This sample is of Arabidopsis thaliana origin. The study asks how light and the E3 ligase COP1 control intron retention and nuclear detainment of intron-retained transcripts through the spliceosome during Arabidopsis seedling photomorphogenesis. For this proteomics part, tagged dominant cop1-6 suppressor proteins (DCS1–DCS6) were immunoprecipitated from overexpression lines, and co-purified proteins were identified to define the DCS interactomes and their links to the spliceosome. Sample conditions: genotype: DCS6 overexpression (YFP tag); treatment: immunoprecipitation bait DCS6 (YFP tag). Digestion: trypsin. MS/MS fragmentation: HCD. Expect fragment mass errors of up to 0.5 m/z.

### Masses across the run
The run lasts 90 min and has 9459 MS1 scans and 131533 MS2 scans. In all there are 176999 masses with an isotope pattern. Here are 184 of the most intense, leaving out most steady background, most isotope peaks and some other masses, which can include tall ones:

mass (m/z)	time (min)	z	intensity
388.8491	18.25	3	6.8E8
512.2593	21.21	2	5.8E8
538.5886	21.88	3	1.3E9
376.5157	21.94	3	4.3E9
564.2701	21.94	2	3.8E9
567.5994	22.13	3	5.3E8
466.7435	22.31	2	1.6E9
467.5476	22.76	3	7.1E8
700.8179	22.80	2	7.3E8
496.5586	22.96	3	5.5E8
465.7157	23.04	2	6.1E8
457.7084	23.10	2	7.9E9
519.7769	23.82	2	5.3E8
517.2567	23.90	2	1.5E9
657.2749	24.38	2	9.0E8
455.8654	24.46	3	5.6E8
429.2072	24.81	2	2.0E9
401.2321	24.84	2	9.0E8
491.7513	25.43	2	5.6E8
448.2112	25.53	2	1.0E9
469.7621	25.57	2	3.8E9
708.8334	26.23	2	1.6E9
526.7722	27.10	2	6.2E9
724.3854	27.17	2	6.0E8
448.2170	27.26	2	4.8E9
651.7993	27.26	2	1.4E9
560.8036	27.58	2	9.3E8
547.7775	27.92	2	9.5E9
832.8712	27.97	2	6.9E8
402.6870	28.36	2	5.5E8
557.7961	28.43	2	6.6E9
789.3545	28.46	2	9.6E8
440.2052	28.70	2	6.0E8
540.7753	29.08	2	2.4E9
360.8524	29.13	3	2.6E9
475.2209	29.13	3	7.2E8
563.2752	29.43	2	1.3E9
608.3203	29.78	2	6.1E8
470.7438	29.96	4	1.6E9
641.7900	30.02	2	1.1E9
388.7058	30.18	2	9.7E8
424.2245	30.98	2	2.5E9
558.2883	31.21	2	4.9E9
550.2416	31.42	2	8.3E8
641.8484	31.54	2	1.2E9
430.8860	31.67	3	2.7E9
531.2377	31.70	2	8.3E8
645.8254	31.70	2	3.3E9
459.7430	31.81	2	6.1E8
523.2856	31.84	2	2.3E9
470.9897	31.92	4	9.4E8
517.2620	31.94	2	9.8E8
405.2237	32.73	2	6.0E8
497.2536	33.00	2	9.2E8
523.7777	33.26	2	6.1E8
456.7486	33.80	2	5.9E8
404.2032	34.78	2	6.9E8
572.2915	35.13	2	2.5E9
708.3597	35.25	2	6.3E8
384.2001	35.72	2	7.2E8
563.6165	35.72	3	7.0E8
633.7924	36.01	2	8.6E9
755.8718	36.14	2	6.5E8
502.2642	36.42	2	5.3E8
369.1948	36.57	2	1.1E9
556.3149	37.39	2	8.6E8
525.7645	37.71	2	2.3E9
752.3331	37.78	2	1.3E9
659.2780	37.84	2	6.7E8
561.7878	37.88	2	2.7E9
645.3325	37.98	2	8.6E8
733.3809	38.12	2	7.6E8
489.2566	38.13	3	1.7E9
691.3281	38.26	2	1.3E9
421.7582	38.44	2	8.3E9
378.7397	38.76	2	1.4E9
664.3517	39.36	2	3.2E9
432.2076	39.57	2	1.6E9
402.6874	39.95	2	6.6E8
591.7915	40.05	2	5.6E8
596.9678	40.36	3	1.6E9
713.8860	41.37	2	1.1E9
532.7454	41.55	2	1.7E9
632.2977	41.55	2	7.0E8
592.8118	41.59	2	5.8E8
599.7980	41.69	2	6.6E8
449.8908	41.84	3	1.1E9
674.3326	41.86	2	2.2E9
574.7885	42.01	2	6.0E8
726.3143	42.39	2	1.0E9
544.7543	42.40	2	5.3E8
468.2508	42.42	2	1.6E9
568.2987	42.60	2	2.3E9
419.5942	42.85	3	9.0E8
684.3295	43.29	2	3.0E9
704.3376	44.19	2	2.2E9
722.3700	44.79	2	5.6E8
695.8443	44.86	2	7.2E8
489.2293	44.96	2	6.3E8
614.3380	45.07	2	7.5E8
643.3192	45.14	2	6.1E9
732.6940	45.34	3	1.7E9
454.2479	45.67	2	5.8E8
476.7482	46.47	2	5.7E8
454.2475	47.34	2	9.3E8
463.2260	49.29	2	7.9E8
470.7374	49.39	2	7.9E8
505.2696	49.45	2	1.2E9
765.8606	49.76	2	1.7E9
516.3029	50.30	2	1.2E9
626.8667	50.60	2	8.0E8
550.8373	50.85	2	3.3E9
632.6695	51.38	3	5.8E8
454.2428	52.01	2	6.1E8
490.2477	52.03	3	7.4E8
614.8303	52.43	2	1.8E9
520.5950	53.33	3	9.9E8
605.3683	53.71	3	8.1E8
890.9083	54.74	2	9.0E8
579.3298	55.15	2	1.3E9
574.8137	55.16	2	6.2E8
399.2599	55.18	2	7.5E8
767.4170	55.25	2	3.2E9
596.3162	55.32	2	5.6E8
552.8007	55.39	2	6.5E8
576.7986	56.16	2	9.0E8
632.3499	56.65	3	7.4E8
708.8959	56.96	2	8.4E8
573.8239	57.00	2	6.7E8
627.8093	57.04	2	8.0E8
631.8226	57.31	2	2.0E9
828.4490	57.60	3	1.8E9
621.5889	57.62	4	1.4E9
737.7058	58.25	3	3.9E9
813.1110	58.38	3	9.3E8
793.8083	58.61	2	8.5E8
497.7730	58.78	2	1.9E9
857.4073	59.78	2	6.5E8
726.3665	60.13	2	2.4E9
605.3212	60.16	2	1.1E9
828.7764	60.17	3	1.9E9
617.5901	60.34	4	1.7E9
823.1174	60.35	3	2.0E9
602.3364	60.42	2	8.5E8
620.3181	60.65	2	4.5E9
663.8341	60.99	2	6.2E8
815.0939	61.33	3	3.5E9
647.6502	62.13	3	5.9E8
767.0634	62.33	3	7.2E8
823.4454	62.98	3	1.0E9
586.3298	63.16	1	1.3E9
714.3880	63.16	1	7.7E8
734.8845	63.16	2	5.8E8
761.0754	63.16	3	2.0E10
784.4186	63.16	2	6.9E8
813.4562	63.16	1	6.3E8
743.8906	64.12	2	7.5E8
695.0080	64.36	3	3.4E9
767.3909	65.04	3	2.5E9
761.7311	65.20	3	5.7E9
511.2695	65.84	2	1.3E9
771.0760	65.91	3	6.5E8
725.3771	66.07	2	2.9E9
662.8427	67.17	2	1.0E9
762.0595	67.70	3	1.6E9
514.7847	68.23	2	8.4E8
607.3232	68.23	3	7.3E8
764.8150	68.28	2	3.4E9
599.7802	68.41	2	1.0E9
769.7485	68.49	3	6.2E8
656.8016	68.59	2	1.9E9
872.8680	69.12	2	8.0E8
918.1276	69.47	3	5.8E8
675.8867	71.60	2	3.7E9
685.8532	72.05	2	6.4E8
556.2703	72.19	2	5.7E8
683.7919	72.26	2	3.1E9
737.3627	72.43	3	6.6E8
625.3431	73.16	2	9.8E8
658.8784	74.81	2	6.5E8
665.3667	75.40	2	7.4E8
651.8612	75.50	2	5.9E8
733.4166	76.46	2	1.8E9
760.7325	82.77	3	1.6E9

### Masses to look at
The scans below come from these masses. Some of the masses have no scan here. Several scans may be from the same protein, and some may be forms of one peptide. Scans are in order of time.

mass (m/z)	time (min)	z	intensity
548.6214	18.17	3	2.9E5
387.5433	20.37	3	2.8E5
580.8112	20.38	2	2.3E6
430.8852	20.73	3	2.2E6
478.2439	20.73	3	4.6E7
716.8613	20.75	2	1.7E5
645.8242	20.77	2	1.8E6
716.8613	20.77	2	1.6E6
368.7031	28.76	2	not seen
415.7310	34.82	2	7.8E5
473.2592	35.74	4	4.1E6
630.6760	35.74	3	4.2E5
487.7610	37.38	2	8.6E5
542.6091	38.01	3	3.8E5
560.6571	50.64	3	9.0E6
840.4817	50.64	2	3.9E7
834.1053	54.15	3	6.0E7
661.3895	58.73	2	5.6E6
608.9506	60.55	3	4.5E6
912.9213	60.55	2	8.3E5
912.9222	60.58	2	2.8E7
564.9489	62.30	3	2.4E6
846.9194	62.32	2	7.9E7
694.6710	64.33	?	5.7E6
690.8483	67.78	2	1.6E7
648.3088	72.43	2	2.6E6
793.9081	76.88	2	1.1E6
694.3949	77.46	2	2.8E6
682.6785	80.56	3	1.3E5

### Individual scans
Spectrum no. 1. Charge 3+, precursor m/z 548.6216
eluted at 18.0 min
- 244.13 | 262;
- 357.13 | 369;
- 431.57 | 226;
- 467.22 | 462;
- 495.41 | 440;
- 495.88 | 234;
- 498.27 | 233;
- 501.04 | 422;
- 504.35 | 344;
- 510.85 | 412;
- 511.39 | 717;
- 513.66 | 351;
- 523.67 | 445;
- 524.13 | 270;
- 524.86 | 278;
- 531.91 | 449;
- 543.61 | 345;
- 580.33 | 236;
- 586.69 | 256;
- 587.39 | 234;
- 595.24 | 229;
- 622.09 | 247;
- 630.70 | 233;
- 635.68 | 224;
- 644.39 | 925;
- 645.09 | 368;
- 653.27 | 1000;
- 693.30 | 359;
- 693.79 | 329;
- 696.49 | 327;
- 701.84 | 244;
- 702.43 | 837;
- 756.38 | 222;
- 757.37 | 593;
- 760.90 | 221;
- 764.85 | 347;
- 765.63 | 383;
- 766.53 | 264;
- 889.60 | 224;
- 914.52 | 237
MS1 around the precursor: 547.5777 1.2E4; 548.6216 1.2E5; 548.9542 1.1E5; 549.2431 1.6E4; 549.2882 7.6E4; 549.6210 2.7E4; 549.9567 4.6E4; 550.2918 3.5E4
Interpretation: IKDKLPGHHNHNHP 0.99
Source protein: Probable dehydrin LEA (LEA, Q96261)
Peak labels:
  644.39 y11^2
  523.67 y9^2
  357.13 b3
  513.66 b9^2
  764.85 b13^2
  504.35 y4
  696.49 b12^2
  701.84 y12^2
  580.33 y10^2 or b5-H2O
  889.60 b8

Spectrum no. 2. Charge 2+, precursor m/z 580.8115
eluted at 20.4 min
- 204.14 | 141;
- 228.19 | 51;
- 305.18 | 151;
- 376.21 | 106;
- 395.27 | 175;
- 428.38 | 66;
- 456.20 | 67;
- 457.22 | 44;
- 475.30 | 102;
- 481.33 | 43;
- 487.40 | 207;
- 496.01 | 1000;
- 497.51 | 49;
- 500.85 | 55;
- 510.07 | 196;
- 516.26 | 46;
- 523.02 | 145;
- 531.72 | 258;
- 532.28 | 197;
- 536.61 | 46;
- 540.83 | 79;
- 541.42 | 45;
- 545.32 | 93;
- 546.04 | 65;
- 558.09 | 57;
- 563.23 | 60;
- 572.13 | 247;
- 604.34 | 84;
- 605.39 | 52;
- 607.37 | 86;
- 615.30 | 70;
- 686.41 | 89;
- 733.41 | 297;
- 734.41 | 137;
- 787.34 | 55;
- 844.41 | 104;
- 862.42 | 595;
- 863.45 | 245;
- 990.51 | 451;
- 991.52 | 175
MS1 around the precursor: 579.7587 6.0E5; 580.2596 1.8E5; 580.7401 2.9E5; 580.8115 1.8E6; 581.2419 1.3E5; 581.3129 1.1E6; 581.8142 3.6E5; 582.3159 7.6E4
Interpretation: AVKEEEVATGK 0.99
Source protein: Patellin-2 (PATL2, Q56ZI2)
Peak labels:
  496.01 y9^2
  862.42 y8
  990.51 y9
  733.41 y7
  572.13 p-H2O^2
  863.45 y8 isotope
  991.52 y9 isotope
  305.18 y3
  204.14 y2
  734.41 y7 isotope
  376.21 y4
  844.41 y8-H2O
  475.30 y5
  545.32 y10^2
  686.41 b6
  604.34 y6
  428.38 b4

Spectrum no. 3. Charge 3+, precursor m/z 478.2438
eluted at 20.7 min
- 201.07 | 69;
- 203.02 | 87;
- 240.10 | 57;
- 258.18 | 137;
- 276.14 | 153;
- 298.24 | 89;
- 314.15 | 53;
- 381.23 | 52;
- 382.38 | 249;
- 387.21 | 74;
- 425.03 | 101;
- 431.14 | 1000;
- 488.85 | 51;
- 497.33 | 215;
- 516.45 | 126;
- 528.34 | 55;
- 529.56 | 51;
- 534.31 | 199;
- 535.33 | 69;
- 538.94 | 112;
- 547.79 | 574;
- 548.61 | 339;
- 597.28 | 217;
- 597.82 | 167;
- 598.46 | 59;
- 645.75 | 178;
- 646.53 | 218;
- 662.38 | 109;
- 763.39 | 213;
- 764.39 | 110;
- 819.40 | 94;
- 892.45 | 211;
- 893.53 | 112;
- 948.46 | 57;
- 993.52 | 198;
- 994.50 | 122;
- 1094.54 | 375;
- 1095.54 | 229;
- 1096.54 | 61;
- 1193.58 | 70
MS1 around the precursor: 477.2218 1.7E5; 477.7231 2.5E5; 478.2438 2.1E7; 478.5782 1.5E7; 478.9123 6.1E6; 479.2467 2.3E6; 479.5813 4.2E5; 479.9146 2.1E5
Interpretation: AAPVTTETKEEEK 0.99
Source protein: Patellin-2 (PATL2, Q56ZI2)
Peak labels:
  431.14 y11^3
  547.79 y9^2
  1094.54 y9
  382.38 y6^2
  1095.54 y9 isotope
  597.28 y10^2
  497.33 y8^2
  763.39 y6
  892.45 y7
  534.31 y4
  993.52 y8
  645.75 y11^2
  276.14 y2
  258.18 y2-H2O
  994.50 y8 isotope
  538.94 y9-H2O^2
  893.53 y7 isotope
  764.39 y6 isotope
  662.38 y5
  298.24 y7^3
  387.21 y3-H2O
  1193.58 y10
  535.33 y4 isotope
  240.10 b3

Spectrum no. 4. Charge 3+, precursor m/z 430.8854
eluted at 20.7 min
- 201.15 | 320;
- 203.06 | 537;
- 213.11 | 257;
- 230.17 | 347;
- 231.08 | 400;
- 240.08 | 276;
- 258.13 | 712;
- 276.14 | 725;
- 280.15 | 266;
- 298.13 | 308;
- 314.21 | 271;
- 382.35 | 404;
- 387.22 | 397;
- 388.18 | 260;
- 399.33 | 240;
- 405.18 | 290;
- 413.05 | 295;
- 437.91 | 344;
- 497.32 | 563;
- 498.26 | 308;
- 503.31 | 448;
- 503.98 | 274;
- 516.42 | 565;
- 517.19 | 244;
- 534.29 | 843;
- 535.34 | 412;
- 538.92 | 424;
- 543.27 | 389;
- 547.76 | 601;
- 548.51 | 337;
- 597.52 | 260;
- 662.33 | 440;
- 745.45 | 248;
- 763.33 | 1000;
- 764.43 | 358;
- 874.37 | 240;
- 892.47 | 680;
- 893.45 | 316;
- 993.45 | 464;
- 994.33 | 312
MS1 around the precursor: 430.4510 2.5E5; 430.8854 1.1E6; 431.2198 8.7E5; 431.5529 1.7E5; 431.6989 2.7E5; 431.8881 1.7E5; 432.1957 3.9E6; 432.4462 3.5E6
Against scan 3, the neutral mass is about 142.08 Da lighter. The two peak together, so the shorter may have broken off the longer in the ion source. The peaks in common include that scan's y5, y6, y6^2, y7, y8, y8^2, y9^2 and y10^2.
Interpretation: PVTTETKEEEK 0.99
Source protein: Patellin-2 (PATL2, Q56ZI2)
Peak labels:
  763.33 y6
  534.29 y4
  276.14 y2
  892.47 y7
  547.76 y9^2
  497.32 y8^2
  203.06 y3^2
  993.45 y8
  662.33 y5
  382.35 y6^2
  764.43 y6 isotope
  893.45 y7 isotope
  994.33 y8 isotope
  298.13 b3
  405.18 y3
  280.15 b3-H2O
  597.52 y10^2
  399.33 b4
  874.37 y7-H2O

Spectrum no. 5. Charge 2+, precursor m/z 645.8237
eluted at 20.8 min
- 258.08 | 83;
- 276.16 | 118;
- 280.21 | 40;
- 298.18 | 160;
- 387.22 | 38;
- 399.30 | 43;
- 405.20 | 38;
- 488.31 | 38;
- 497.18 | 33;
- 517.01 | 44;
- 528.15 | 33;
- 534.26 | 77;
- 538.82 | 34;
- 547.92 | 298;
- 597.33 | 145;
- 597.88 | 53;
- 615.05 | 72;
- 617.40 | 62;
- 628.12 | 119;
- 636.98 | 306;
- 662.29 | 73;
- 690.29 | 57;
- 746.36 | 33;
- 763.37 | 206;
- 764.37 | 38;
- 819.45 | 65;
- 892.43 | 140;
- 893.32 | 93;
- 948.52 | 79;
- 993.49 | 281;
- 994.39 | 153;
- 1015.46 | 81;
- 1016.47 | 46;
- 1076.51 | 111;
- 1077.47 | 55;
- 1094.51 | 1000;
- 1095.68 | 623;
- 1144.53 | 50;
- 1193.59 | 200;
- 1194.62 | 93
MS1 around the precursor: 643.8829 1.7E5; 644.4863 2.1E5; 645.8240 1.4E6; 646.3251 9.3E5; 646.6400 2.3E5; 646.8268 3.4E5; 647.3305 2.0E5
Same neutral mass as scan 4, at another charge and at about the same time. Recurring here: that scan's y4, y5, y6, y7, y8, y8^2, y9^2 and y10^2.
Interpretation: PVTTETKEEEK 0.99
Source protein: Patellin-2 (PATL2, Q56ZI2)
Peak labels:
  1094.51 y9
  1095.68 y9 isotope
  636.98 p-H2O^2
  547.92 y9^2
  993.49 y8
  763.37 y6
  1193.59 y10
  298.18 b3
  994.39 y8 isotope
  597.33 y10^2
  892.43 y7
  276.16 y2
  1076.51 y9-H2O
  893.32 y7 isotope
  1194.62 y10 isotope
  258.08 y2-H2O
  1015.46 b9
  534.26 y4
  662.29 y5
  1144.53 b10
  1016.47 b9 isotope
  399.30 b4
  280.21 b3-H2O
  488.31 y8-H2O^2
  405.20 y3
  387.22 y3-H2O
  764.37 y6 isotope
  538.82 y9-H2O^2
  528.15 b5
  497.18 y8^2
  746.36 y6-NH3

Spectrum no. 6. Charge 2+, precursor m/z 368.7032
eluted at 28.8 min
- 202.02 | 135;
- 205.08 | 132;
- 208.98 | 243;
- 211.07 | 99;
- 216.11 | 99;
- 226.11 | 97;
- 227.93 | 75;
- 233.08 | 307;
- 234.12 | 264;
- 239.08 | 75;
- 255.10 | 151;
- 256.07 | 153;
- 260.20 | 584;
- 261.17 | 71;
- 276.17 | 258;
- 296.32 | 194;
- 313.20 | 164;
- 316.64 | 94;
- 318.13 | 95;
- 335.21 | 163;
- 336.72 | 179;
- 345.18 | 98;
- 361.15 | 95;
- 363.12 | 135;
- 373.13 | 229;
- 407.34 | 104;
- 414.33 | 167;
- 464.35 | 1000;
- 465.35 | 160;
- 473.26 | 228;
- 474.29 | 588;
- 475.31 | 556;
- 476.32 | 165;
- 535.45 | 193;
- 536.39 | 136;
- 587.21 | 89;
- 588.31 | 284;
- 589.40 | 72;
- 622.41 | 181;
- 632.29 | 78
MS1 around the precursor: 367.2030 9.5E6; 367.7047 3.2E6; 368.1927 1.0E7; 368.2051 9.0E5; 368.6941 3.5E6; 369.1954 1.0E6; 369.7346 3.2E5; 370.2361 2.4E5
Interpretation: NSAGFIK 0.90
Source protein: Probable transmembrane GTPase FZO-like, chloroplastic (FZL, Q1KPV0)
Peak labels:
  464.35 y4
  260.20 y2
  233.08 y4^2
  535.45 y5
  622.41 y6
  313.20 b4-NH3
  465.35 y4 isotope
  256.07 b3-NH3
  255.10 b3-H2O
  202.02 b2
  407.34 y3

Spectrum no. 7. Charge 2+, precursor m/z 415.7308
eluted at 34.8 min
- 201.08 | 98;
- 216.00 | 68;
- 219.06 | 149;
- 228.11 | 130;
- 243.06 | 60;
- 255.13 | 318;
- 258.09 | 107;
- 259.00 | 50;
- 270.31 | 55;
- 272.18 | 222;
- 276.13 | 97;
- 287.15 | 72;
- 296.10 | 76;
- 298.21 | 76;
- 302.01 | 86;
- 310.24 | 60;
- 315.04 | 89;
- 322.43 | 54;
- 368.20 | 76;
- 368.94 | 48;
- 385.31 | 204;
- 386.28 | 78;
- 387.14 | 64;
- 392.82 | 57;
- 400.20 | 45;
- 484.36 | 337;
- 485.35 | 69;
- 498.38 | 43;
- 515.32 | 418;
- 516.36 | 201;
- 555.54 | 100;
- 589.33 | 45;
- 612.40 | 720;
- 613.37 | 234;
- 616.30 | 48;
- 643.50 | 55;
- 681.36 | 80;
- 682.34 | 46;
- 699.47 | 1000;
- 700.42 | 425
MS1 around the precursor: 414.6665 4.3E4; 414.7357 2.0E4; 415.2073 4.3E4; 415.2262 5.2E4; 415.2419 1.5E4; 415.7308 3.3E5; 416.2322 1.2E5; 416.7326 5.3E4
Interpretation: MSGAVLPR 0.99
Source protein: CAAX prenyl protease 1 homolog (FACE1, Q8RX88)
Peak labels:
  699.47 y7
  612.40 y6
  700.42 y7 isotope
  484.36 y4
  255.13 y2-NH3
  613.37 y6 isotope
  272.18 y2
  385.31 y3
  219.06 b2
  258.09 b3-H2O
  555.54 y5
  201.08 b2-H2O
  276.13 b3
  681.36 y7-H2O
  368.20 y3-NH3
  485.35 y4 isotope

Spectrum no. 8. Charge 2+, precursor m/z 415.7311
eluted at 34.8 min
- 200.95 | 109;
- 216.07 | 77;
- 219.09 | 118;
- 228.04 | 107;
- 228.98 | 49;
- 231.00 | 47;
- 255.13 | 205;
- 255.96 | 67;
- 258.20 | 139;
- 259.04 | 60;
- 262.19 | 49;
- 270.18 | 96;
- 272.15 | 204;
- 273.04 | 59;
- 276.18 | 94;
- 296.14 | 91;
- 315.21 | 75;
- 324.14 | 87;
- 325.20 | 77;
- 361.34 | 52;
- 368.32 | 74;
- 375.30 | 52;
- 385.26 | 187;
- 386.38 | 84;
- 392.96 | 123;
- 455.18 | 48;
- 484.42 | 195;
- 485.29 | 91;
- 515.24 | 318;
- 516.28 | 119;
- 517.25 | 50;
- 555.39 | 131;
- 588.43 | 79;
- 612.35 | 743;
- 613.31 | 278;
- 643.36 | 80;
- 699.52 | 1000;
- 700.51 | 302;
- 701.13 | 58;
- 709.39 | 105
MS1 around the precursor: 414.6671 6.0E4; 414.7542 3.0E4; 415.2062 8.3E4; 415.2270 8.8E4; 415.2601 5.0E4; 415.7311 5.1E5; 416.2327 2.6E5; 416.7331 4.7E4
Same precursor as scan 7 and at about the same time. Recurring here: scan 7's b2, b3, y2, y3, y4, y5, y6 and y7.
Interpretation: MSGAVLPR 0.99
Source protein: CAAX prenyl protease 1 homolog (FACE1, Q8RX88)
Peak labels:
  699.52 y7
  612.35 y6
  700.51 y7 isotope
  613.31 y6 isotope
  255.13 y2-NH3
  272.15 y2
  484.42 y4
  385.26 y3
  258.20 b3-H2O
  555.39 y5
  219.09 b2
  276.18 b3
  368.32 y3-NH3

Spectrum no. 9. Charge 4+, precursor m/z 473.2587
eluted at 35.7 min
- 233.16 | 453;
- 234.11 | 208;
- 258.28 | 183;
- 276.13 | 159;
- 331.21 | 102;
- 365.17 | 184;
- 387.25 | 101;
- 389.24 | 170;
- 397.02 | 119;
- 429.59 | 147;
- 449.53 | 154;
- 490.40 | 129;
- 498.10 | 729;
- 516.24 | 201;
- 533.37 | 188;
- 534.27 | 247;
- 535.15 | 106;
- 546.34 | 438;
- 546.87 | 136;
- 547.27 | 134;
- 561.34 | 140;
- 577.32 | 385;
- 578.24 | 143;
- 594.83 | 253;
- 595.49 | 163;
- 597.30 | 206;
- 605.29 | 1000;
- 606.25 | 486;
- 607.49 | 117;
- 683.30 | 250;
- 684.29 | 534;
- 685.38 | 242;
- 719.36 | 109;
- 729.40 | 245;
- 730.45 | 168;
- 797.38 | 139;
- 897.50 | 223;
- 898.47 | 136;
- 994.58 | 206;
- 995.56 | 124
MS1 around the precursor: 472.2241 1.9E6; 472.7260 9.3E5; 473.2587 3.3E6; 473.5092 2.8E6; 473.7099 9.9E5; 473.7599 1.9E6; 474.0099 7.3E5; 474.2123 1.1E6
Interpretation: REFTAPPPPPAPVKEEK 0.99
Source protein: Patellin-2 (PATL2, Q56ZI2)
Peak labels:
  605.29 b5
  498.10 y9^2
  684.29 b6-H2O
  606.25 b5 isotope
  546.34 y10^2
  577.32 a5
  594.83 y11^2
  534.27 b4
  729.40 y6
  685.38 b6-H2O isotope
  897.50 y8
  994.58 y9
  516.24 b4-H2O or y4-NH3
  533.37 y4
  276.13 y2
  449.53 y8^2
  898.47 y8 isotope
  995.56 y9 isotope
  397.02 y11^3
  535.15 b4 isotope

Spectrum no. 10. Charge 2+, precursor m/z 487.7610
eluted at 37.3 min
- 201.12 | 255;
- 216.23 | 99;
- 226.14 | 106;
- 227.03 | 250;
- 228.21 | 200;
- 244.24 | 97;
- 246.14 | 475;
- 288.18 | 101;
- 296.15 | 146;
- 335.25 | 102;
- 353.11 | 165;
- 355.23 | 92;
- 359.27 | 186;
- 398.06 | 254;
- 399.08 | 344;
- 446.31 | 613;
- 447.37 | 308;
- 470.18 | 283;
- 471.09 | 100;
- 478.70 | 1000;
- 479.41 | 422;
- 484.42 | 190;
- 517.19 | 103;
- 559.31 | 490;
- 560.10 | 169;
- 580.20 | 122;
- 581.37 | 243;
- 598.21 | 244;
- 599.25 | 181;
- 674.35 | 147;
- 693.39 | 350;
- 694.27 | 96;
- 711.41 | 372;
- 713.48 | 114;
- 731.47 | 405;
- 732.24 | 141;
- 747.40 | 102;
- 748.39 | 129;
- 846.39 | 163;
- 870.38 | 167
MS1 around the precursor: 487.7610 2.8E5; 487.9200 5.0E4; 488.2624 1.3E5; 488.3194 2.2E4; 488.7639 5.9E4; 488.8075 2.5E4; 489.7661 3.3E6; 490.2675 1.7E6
Interpretation: QDGDISLVK 0.99
Source protein: GOST seven transmembrane domain-containing protein (AN1_LOCUS7152, A0A654ESC3)
Peak labels:
  478.70 p-H2O^2
  446.31 y4
  559.31 y5
  246.14 y2
  731.47 y7
  399.08 b4-NH3
  398.06 b4-H2O
  227.03 b2-NH3
  598.21 b6-H2O
  359.27 y3
  846.39 y8
  674.35 y6
  226.14 b2-H2O

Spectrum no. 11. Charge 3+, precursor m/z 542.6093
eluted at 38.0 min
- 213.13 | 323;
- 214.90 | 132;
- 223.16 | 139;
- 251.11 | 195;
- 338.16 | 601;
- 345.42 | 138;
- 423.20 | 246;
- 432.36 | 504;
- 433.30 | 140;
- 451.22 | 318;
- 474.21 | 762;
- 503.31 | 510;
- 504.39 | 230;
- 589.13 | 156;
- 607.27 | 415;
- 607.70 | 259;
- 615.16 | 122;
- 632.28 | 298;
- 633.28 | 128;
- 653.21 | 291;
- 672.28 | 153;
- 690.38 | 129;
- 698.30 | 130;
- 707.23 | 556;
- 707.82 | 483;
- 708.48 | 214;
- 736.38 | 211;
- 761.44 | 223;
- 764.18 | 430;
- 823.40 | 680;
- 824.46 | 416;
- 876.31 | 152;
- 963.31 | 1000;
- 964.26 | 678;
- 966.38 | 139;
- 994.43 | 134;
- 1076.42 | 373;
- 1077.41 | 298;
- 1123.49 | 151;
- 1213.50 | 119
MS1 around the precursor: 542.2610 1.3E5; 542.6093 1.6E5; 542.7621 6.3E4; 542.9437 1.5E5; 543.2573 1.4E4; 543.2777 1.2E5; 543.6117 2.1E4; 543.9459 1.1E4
Interpretation: VIAEHLSDEEASGIR 0.99
Source protein: Calcium-dependent protein kinase 32 (CPK32, Q6NLQ6)
Peak labels:
  963.31 y9
  964.26 y9 isotope
  707.23 y13^2
  503.31 y5
  432.36 y4
  764.18 y14^2
  607.27 y11^2
  1076.42 y10
  213.13 b2
  632.28 y6
  1077.41 y10 isotope
  504.39 y5 isotope
  761.44 y7
  672.28 y12^2
  876.31 y8
  1123.49 b10
  345.42 y3
  994.43 b9
  698.30 y13-H2O^2
  633.28 y6 isotope
  615.16 y6-NH3
  1213.50 y11

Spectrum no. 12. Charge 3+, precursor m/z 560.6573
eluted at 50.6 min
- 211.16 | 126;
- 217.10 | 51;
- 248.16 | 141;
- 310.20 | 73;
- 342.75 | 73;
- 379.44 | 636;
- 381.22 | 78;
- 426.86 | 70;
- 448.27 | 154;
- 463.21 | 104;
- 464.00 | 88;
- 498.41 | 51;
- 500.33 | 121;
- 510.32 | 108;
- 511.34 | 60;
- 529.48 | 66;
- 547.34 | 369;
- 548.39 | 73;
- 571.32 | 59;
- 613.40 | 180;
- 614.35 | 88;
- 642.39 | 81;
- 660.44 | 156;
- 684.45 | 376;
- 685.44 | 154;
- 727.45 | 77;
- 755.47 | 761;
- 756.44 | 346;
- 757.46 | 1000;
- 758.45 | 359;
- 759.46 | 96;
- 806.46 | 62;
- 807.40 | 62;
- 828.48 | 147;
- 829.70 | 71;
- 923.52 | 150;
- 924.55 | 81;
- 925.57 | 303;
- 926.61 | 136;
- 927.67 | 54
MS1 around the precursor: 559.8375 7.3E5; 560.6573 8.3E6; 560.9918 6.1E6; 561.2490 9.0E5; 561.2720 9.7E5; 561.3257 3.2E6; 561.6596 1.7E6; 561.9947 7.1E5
Interpretation: KEEILAAPAPIVAETK 0.99
Source protein: Patellin-2 (PATL2, Q56ZI2)
Peak labels:
  757.46 y7
  755.47 b7
  379.44 y7^2
  684.45 b6
  547.34 y5
  758.45 y7 isotope
  756.44 b7 isotope
  925.57 y9
  613.40 b5
  660.44 y6
  448.27 y4
  685.44 b6 isotope
  923.52 b9
  828.48 y8
  248.16 y2
  926.61 y9 isotope
  500.33 b4
  463.21 y9^2
  614.35 b5 isotope
  642.39 y6-H2O
  924.55 b9 isotope
  727.45 a7
  342.75 b6^2
  548.39 y5 isotope
  426.86 b8^2
  529.48 y5-H2O

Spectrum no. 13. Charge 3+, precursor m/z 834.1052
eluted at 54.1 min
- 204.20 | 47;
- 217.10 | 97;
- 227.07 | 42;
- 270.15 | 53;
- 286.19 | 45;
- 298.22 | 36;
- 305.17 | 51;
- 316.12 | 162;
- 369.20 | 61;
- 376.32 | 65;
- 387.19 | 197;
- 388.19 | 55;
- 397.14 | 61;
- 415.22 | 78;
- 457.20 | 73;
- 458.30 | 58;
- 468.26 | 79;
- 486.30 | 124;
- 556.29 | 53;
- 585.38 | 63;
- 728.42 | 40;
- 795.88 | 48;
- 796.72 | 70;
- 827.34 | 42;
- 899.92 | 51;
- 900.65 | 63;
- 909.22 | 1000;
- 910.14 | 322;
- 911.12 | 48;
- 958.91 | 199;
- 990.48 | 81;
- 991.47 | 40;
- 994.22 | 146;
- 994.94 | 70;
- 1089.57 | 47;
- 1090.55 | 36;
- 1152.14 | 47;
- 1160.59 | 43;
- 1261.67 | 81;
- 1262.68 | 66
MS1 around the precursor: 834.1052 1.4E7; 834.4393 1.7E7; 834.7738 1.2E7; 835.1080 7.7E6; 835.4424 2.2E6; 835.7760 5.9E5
Relative to scan 2, the neutral mass is about 1339.69 Da heavier. The peaks in common include scan 2's y2, y3, y4 and y9.
Interpretation: VVSEVAVPETEVTAVKEEEVATGK 0.99
Source protein: Patellin-2 (PATL2, Q56ZI2)
Peak labels:
  909.22 y17^2
  958.91 y18^2
  387.19 a4
  994.22 y19^2
  486.30 a5
  1261.67 y12
  990.48 y9
  415.22 b4
  457.20 y5-H2O
  1262.68 y12 isotope
  376.32 y4
  585.38 b6
  397.14 b4-H2O
  899.92 y17-H2O^2
  305.17 y3
  795.88 y15^2
  1089.57 y10
  204.20 y2
  286.19 b3
  1160.59 y11
  991.47 y9 isotope
  1090.55 y10 isotope

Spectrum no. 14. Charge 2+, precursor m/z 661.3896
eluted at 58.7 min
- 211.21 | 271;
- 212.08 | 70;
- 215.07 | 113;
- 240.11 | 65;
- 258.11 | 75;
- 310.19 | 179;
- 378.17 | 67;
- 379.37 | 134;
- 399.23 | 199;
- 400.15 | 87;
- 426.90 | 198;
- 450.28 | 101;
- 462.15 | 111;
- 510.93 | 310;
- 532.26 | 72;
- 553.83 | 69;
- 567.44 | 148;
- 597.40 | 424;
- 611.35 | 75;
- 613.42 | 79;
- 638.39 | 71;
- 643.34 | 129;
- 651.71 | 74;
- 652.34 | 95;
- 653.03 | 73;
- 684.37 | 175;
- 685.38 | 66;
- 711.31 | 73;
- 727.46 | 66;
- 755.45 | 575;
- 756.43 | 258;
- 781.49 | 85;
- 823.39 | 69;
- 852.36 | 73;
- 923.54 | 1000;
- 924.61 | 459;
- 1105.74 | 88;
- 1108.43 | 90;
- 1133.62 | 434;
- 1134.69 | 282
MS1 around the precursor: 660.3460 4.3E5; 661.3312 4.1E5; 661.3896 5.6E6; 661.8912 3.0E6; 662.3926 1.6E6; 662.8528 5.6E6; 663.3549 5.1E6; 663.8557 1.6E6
Against scan 12, the neutral mass is about 358.19 Da lighter. Recurring here: that scan's b5, b6, b7, b8^2 and b9. Moved by the same mass: scan 12's y7 to 399.23 (y4 here), y9 to 567.44 (y6 here).
Interpretation: KEEILAAPAPIVA 0.99
Source protein: Patellin-2 (PATL2, Q56ZI2)
Peak labels:
  923.54 b9
  755.45 b7
  924.61 b9 isotope
  1133.62 b11
  510.93 b10^2
  1134.69 b11 isotope
  756.43 b7 isotope
  399.23 y4
  426.90 b8^2
  684.37 b6
  567.44 y6
  652.34 p-H2O^2
  613.42 b5
  258.11 b2
  852.36 b8
  638.39 y7
  378.17 b7^2
  727.46 a7
  685.38 b6 isotope
  240.11 b2-H2O

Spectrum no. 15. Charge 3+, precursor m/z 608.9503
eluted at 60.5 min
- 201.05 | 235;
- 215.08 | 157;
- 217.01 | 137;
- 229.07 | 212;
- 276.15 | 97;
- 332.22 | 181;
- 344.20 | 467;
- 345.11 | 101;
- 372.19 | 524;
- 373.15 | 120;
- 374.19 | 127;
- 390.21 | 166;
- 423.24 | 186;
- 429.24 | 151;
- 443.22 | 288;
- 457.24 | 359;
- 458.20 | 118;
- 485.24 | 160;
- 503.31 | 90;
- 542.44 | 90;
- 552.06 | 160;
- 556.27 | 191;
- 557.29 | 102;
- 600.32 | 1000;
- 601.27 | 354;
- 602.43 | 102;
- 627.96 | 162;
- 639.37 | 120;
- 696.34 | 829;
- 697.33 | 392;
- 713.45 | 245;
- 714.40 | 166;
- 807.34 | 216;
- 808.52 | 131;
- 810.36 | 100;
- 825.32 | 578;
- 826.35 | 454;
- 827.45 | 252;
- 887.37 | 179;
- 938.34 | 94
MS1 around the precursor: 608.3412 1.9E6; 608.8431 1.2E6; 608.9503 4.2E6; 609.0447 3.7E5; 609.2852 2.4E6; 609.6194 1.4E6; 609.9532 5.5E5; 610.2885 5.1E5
Interpretation: IDDLVSEDLEGSEFEK 0.99
Source protein: Patellin-2 (PATL2, Q56ZI2)
Peak labels:
  696.34 y6
  825.32 y7
  344.20 b3
  697.33 y6 isotope
  457.24 b4
  201.05 a2
  807.34 y7-H2O
  229.07 b2
  556.27 b5
  423.24 y3
  887.37 b8
  429.24 a4
  808.52 y7-H2O isotope
  639.37 y5
  458.20 b4 isotope
  276.15 y2
  938.34 y8

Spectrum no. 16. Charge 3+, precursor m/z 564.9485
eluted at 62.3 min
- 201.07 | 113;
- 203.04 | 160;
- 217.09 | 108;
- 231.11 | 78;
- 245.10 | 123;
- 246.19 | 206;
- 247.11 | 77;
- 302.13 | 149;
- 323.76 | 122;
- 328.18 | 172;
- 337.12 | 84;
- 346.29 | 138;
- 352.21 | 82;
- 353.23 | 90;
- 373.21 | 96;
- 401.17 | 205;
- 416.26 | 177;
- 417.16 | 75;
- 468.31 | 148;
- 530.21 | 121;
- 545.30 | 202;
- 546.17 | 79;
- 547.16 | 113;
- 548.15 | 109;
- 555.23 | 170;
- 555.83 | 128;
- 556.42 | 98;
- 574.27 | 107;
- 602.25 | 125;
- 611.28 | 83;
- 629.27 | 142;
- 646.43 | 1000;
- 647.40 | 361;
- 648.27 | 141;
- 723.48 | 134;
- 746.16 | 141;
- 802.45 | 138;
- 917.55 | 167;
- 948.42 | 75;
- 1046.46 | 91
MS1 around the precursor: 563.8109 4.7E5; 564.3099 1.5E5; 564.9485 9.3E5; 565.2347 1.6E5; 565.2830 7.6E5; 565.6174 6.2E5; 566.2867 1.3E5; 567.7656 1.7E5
Interpretation: DSPFTVEDGVTEAVVK 0.99
Source protein: Patellin-2 (PATL2, Q56ZI2)
Peak labels:
  646.43 y6
  647.40 y6 isotope
  246.19 y2
  545.30 y5
  416.26 y4
  328.18 y3-NH3
  917.55 y9
  203.04 b2
  629.27 b6-H2O or y6-NH3
  746.16 y14^2
  802.45 y8
  323.76 y6^2
  530.21 b5-H2O
  373.21 y7^2
  1046.46 y10
  546.17 y5 isotope
  948.42 b9

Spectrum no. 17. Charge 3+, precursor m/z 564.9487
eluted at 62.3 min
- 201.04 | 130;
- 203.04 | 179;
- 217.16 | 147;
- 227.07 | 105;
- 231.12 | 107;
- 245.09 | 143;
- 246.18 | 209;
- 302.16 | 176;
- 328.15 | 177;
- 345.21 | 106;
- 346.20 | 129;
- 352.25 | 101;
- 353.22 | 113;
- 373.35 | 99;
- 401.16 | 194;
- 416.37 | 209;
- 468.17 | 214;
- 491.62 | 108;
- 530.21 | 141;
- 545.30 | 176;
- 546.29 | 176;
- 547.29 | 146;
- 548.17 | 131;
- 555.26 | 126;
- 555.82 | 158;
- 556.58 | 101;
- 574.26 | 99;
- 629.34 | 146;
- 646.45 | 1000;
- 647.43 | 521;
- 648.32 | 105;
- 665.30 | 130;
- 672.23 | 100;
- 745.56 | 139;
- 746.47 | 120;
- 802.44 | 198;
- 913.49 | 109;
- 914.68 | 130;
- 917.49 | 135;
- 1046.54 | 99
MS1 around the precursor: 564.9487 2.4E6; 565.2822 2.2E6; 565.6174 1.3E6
The same precursor as scan 16 and at about the same time. The peaks in common include scan 16's y2, y4, y5, y6, y7^2, y8, y9 and y10.
Interpretation: DSPFTVEDGVTEAVVK 0.99
Source protein: Patellin-2 (PATL2, Q56ZI2)
Peak labels:
  646.45 y6
  647.43 y6 isotope
  246.18 y2
  416.37 y4
  802.44 y8
  203.04 b2
  545.30 y5
  629.34 b6-H2O or y6-NH3
  530.21 b5-H2O
  745.56 y7
  917.49 y9
  345.21 y3
  1046.54 y10
  373.35 y7^2

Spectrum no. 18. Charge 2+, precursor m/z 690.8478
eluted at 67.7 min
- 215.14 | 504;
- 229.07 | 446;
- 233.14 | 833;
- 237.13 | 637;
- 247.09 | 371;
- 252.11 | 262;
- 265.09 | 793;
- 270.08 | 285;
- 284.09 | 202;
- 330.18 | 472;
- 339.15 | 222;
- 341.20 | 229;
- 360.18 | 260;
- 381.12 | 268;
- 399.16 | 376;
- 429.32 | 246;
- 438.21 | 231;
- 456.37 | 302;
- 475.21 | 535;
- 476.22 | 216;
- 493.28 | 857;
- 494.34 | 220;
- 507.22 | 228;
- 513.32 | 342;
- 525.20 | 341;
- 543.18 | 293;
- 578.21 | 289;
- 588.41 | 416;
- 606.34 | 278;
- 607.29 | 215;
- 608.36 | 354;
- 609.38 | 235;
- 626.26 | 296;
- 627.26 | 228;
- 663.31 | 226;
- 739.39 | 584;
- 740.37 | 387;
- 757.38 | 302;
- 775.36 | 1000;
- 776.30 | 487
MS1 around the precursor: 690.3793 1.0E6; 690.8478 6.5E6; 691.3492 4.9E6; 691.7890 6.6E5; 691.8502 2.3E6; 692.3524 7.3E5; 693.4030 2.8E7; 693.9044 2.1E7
Interpretation: YTIDLPATEGSTL 0.55
Source protein: Patellin-2 (PATL2, Q56ZI2), if the peptide is right
Peak labels:
  775.36 y8
  493.28 b4
  233.14 y2
  265.09 b2
  237.13 a2
  475.21 b4-H2O
  776.30 y8 isotope
  247.09 b2-H2O
  578.21 a5
  606.34 b5
  360.18 b3-H2O
  494.34 b4 isotope
  476.22 b4-H2O isotope
  607.29 y6

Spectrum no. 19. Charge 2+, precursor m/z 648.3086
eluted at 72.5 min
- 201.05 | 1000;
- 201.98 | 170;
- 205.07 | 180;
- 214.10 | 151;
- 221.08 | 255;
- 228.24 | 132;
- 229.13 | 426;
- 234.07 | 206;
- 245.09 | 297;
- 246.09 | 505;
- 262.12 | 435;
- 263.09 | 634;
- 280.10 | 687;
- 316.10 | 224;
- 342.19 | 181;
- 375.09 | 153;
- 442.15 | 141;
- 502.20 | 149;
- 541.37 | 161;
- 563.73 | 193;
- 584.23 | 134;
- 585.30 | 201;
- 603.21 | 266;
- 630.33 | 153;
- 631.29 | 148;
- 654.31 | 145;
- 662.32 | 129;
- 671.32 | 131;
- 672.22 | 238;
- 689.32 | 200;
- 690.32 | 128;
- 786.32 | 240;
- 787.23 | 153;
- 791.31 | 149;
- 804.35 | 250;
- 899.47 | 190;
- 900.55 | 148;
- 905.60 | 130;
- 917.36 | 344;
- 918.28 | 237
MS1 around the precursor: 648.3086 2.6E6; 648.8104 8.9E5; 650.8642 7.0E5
Interpretation: DLSDATSNLVNF 0.99
Source protein: Probable transmembrane GTPase FZO-like, chloroplastic (FZL, Q1KPV0)
Peak labels:
  201.05 a2
  280.10 y2
  263.09 y2-NH3
  262.12 y2-H2O
  229.13 b2
  917.36 b9
  603.21 b6
  804.35 b8
  786.32 b8-H2O
  672.22 b7-H2O
  918.28 b9 isotope
  316.10 b3
  585.30 b6-H2O
  899.47 b9-H2O
  502.20 b5

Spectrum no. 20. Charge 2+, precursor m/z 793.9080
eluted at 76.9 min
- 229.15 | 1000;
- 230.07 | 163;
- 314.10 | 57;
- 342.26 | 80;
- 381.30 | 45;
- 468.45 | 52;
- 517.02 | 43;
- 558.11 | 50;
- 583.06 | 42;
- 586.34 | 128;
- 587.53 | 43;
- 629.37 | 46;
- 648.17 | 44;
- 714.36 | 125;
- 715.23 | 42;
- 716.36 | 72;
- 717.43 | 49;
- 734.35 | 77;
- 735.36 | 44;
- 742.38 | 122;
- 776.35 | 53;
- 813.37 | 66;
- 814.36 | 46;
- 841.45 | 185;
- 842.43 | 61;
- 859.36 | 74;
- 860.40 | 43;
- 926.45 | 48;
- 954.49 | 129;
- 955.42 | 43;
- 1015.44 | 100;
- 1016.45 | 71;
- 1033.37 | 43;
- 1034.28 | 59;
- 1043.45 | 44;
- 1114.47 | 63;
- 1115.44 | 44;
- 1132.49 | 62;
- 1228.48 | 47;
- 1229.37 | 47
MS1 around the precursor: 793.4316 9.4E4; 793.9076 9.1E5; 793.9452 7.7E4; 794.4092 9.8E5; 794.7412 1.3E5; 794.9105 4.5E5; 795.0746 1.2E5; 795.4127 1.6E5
Interpretation: NTLM(+15.99)GSNPDSVLLPL 0.90
Source protein: Probable transmembrane GTPase FZO-like, chloroplastic (FZL, Q1KPV0)
Peak labels:
  229.15 y2
  1015.44 b10-H2O
  342.26 y3
  734.35 b7
  716.36 b7-H2O
  813.37 b8-H2O
  1114.47 b11-H2O
  1132.49 b11
  1228.48 b12-NH3
  735.36 b7 isotope
  1033.37 b10

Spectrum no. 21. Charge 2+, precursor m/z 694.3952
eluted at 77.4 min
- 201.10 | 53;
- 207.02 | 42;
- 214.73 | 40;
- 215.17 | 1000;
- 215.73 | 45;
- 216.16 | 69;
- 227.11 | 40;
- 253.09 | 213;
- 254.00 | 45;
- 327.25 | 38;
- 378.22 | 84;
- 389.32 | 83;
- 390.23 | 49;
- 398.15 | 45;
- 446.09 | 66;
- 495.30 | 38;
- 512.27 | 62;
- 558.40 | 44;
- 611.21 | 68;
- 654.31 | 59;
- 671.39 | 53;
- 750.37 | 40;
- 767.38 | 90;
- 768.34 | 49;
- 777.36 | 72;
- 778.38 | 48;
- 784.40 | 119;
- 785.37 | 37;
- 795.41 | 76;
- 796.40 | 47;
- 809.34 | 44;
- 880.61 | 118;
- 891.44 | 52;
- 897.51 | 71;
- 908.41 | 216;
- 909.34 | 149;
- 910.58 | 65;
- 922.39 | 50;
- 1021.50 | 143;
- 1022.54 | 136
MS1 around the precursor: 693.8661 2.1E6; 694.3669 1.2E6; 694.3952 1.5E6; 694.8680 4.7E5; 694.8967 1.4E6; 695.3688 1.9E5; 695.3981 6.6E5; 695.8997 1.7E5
Interpretation: LLNTENVILYPV 0.80
Source protein: Probable transmembrane GTPase FZO-like, chloroplastic (FZL, Q1KPV0), if the peptide is right
Peak labels:
  215.17 y2
  784.40 b7
  880.61 b8-NH3
  767.38 b7-NH3
  378.22 y3
  897.51 b8
  768.34 b7-NH3 isotope
  227.11 b2
  785.37 b7 isotope

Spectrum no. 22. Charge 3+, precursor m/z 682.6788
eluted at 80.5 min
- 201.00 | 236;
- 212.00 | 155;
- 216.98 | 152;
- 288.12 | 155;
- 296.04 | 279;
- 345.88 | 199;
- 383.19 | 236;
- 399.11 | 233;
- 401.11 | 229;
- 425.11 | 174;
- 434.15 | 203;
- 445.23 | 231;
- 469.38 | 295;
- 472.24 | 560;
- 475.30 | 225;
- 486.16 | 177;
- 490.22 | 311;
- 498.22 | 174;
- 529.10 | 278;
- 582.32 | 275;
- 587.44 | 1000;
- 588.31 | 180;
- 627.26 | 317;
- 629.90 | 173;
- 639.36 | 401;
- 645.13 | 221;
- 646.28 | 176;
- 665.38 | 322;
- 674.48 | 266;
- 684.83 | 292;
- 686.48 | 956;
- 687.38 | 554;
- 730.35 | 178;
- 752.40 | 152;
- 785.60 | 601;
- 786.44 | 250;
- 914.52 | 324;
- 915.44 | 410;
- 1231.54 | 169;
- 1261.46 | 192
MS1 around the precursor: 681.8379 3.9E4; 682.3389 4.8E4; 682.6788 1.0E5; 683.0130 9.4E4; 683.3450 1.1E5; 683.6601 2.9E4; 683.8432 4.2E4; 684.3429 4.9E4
Interpretation: EALSDELGTSEEVVDAIIR 0.99
Source protein: Calcium-dependent protein kinase 32 (CPK32, Q6NLQ6)
Peak labels:
  587.44 y5
  686.48 y6
  785.60 y7
  472.24 y4
  687.38 y6 isotope
  914.52 y8
  627.26 b6-H2O
  296.04 b3-H2O
  786.44 y7 isotope
  201.00 b2
  383.19 y3-H2O or b4-H2O
  401.11 y3 or b4
  645.13 b6 or y12^2
  1261.46 b12
  588.31 y5 isotope
  730.35 b14^2 or a7
  498.22 b5-H2O
  1231.54 y11
  288.12 y2

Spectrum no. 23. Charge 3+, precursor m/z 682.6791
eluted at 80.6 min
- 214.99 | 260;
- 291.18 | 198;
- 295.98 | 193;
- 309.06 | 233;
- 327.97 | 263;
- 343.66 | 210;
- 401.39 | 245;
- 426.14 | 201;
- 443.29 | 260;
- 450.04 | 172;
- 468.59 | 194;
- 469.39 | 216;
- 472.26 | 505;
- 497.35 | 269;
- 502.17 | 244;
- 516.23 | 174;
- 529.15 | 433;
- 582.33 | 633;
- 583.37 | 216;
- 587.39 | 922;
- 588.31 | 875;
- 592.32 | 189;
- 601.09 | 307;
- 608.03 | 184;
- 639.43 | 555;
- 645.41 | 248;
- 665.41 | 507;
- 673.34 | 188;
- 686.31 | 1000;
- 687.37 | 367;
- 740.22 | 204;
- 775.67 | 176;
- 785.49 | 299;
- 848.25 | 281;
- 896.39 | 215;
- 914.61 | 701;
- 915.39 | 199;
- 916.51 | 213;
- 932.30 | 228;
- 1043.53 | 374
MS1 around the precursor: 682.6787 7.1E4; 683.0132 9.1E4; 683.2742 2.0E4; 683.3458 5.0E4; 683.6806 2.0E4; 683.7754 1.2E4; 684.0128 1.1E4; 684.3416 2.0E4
The same precursor as scan 22 and at about the same time. The peaks in common include that scan's y4, y5, y6, y7 and y8.
Interpretation: EALSDELGTSEEVVDAIIR 0.99
Source protein: Calcium-dependent protein kinase 32 (CPK32, Q6NLQ6)
Peak labels:
  686.31 y6
  587.39 y5
  914.61 y8
  472.26 y4
  1043.53 y9
  687.37 y6 isotope
  785.49 y7
  645.41 b6
  401.39 y3 or b4
  502.17 b10^2
  916.51 b9
  343.66 y6^2
  516.23 b5
  450.04 b9-H2O^2

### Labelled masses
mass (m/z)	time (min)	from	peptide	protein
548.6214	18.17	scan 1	IKDKLPGHHNHNHP	LEA
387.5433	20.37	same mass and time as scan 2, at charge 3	AVKEEEVATGK	PATL2
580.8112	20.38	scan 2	AVKEEEVATGK	PATL2
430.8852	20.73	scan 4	PVTTETKEEEK	PATL2
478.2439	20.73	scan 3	AAPVTTETKEEEK	PATL2
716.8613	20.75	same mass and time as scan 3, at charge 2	AAPVTTETKEEEK	PATL2
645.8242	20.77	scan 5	PVTTETKEEEK	PATL2
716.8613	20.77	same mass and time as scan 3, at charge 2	AAPVTTETKEEEK	PATL2
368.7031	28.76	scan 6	NSAGFIK	FZL
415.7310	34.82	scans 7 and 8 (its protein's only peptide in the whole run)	MSGAVLPR	FACE1 (rests on one peptide)
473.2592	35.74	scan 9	REFTAPPPPPAPVKEEK	PATL2
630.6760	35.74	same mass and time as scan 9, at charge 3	REFTAPPPPPAPVKEEK	PATL2
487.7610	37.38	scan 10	QDGDISLVK	GOST seven transmembrane domain-containing protein (A0A654ESC3)
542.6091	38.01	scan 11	VIAEHLSDEEASGIR	CPK32
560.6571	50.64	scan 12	KEEILAAPAPIVAETK	PATL2
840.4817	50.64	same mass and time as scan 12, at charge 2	KEEILAAPAPIVAETK	PATL2
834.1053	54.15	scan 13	VVSEVAVPETEVTAVKEEEVATGK	PATL2
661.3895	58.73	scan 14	KEEILAAPAPIVA	PATL2
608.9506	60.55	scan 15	IDDLVSEDLEGSEFEK	PATL2
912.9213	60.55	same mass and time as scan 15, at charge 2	IDDLVSEDLEGSEFEK	PATL2
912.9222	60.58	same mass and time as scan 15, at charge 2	IDDLVSEDLEGSEFEK	PATL2
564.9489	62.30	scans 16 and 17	DSPFTVEDGVTEAVVK	PATL2
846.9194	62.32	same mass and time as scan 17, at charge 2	DSPFTVEDGVTEAVVK	PATL2
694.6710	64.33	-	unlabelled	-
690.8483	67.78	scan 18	YTIDLPATEGSTL (uncertain)	PATL2, if the peptide is right
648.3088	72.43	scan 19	DLSDATSNLVNF	FZL
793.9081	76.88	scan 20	NTLM(+15.99)GSNPDSVLLPL	FZL
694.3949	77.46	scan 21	LLNTENVILYPV (uncertain)	FZL, if the peptide is right
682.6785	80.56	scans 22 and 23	EALSDELGTSEEVVDAIIR	CPK32

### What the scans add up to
- Scans 2, 3, 4, 5, 9, 12, 13, 14, 15, 16 and 17: 9 peptides of Patellin-2 (PATL2, Q56ZI2). These scans cover residues 49-72, 112-128, 171-186, 238-250, 398-413 and 574-589 of its 683 residues. Scan 18 may belong here too.
- Scans 6, 19 and 20: 3 peptides of Probable transmembrane GTPase FZO-like, chloroplastic (FZL, Q1KPV0). These scans cover residues 172-186, 297-303 and 849-860 of its 912 residues. Scan 21 may belong here too.
- Scans 11, 22 and 23: 2 peptides of Calcium-dependent protein kinase 32 (CPK32, Q6NLQ6). These scans cover residues 356-370 and 463-481 of its 538 residues.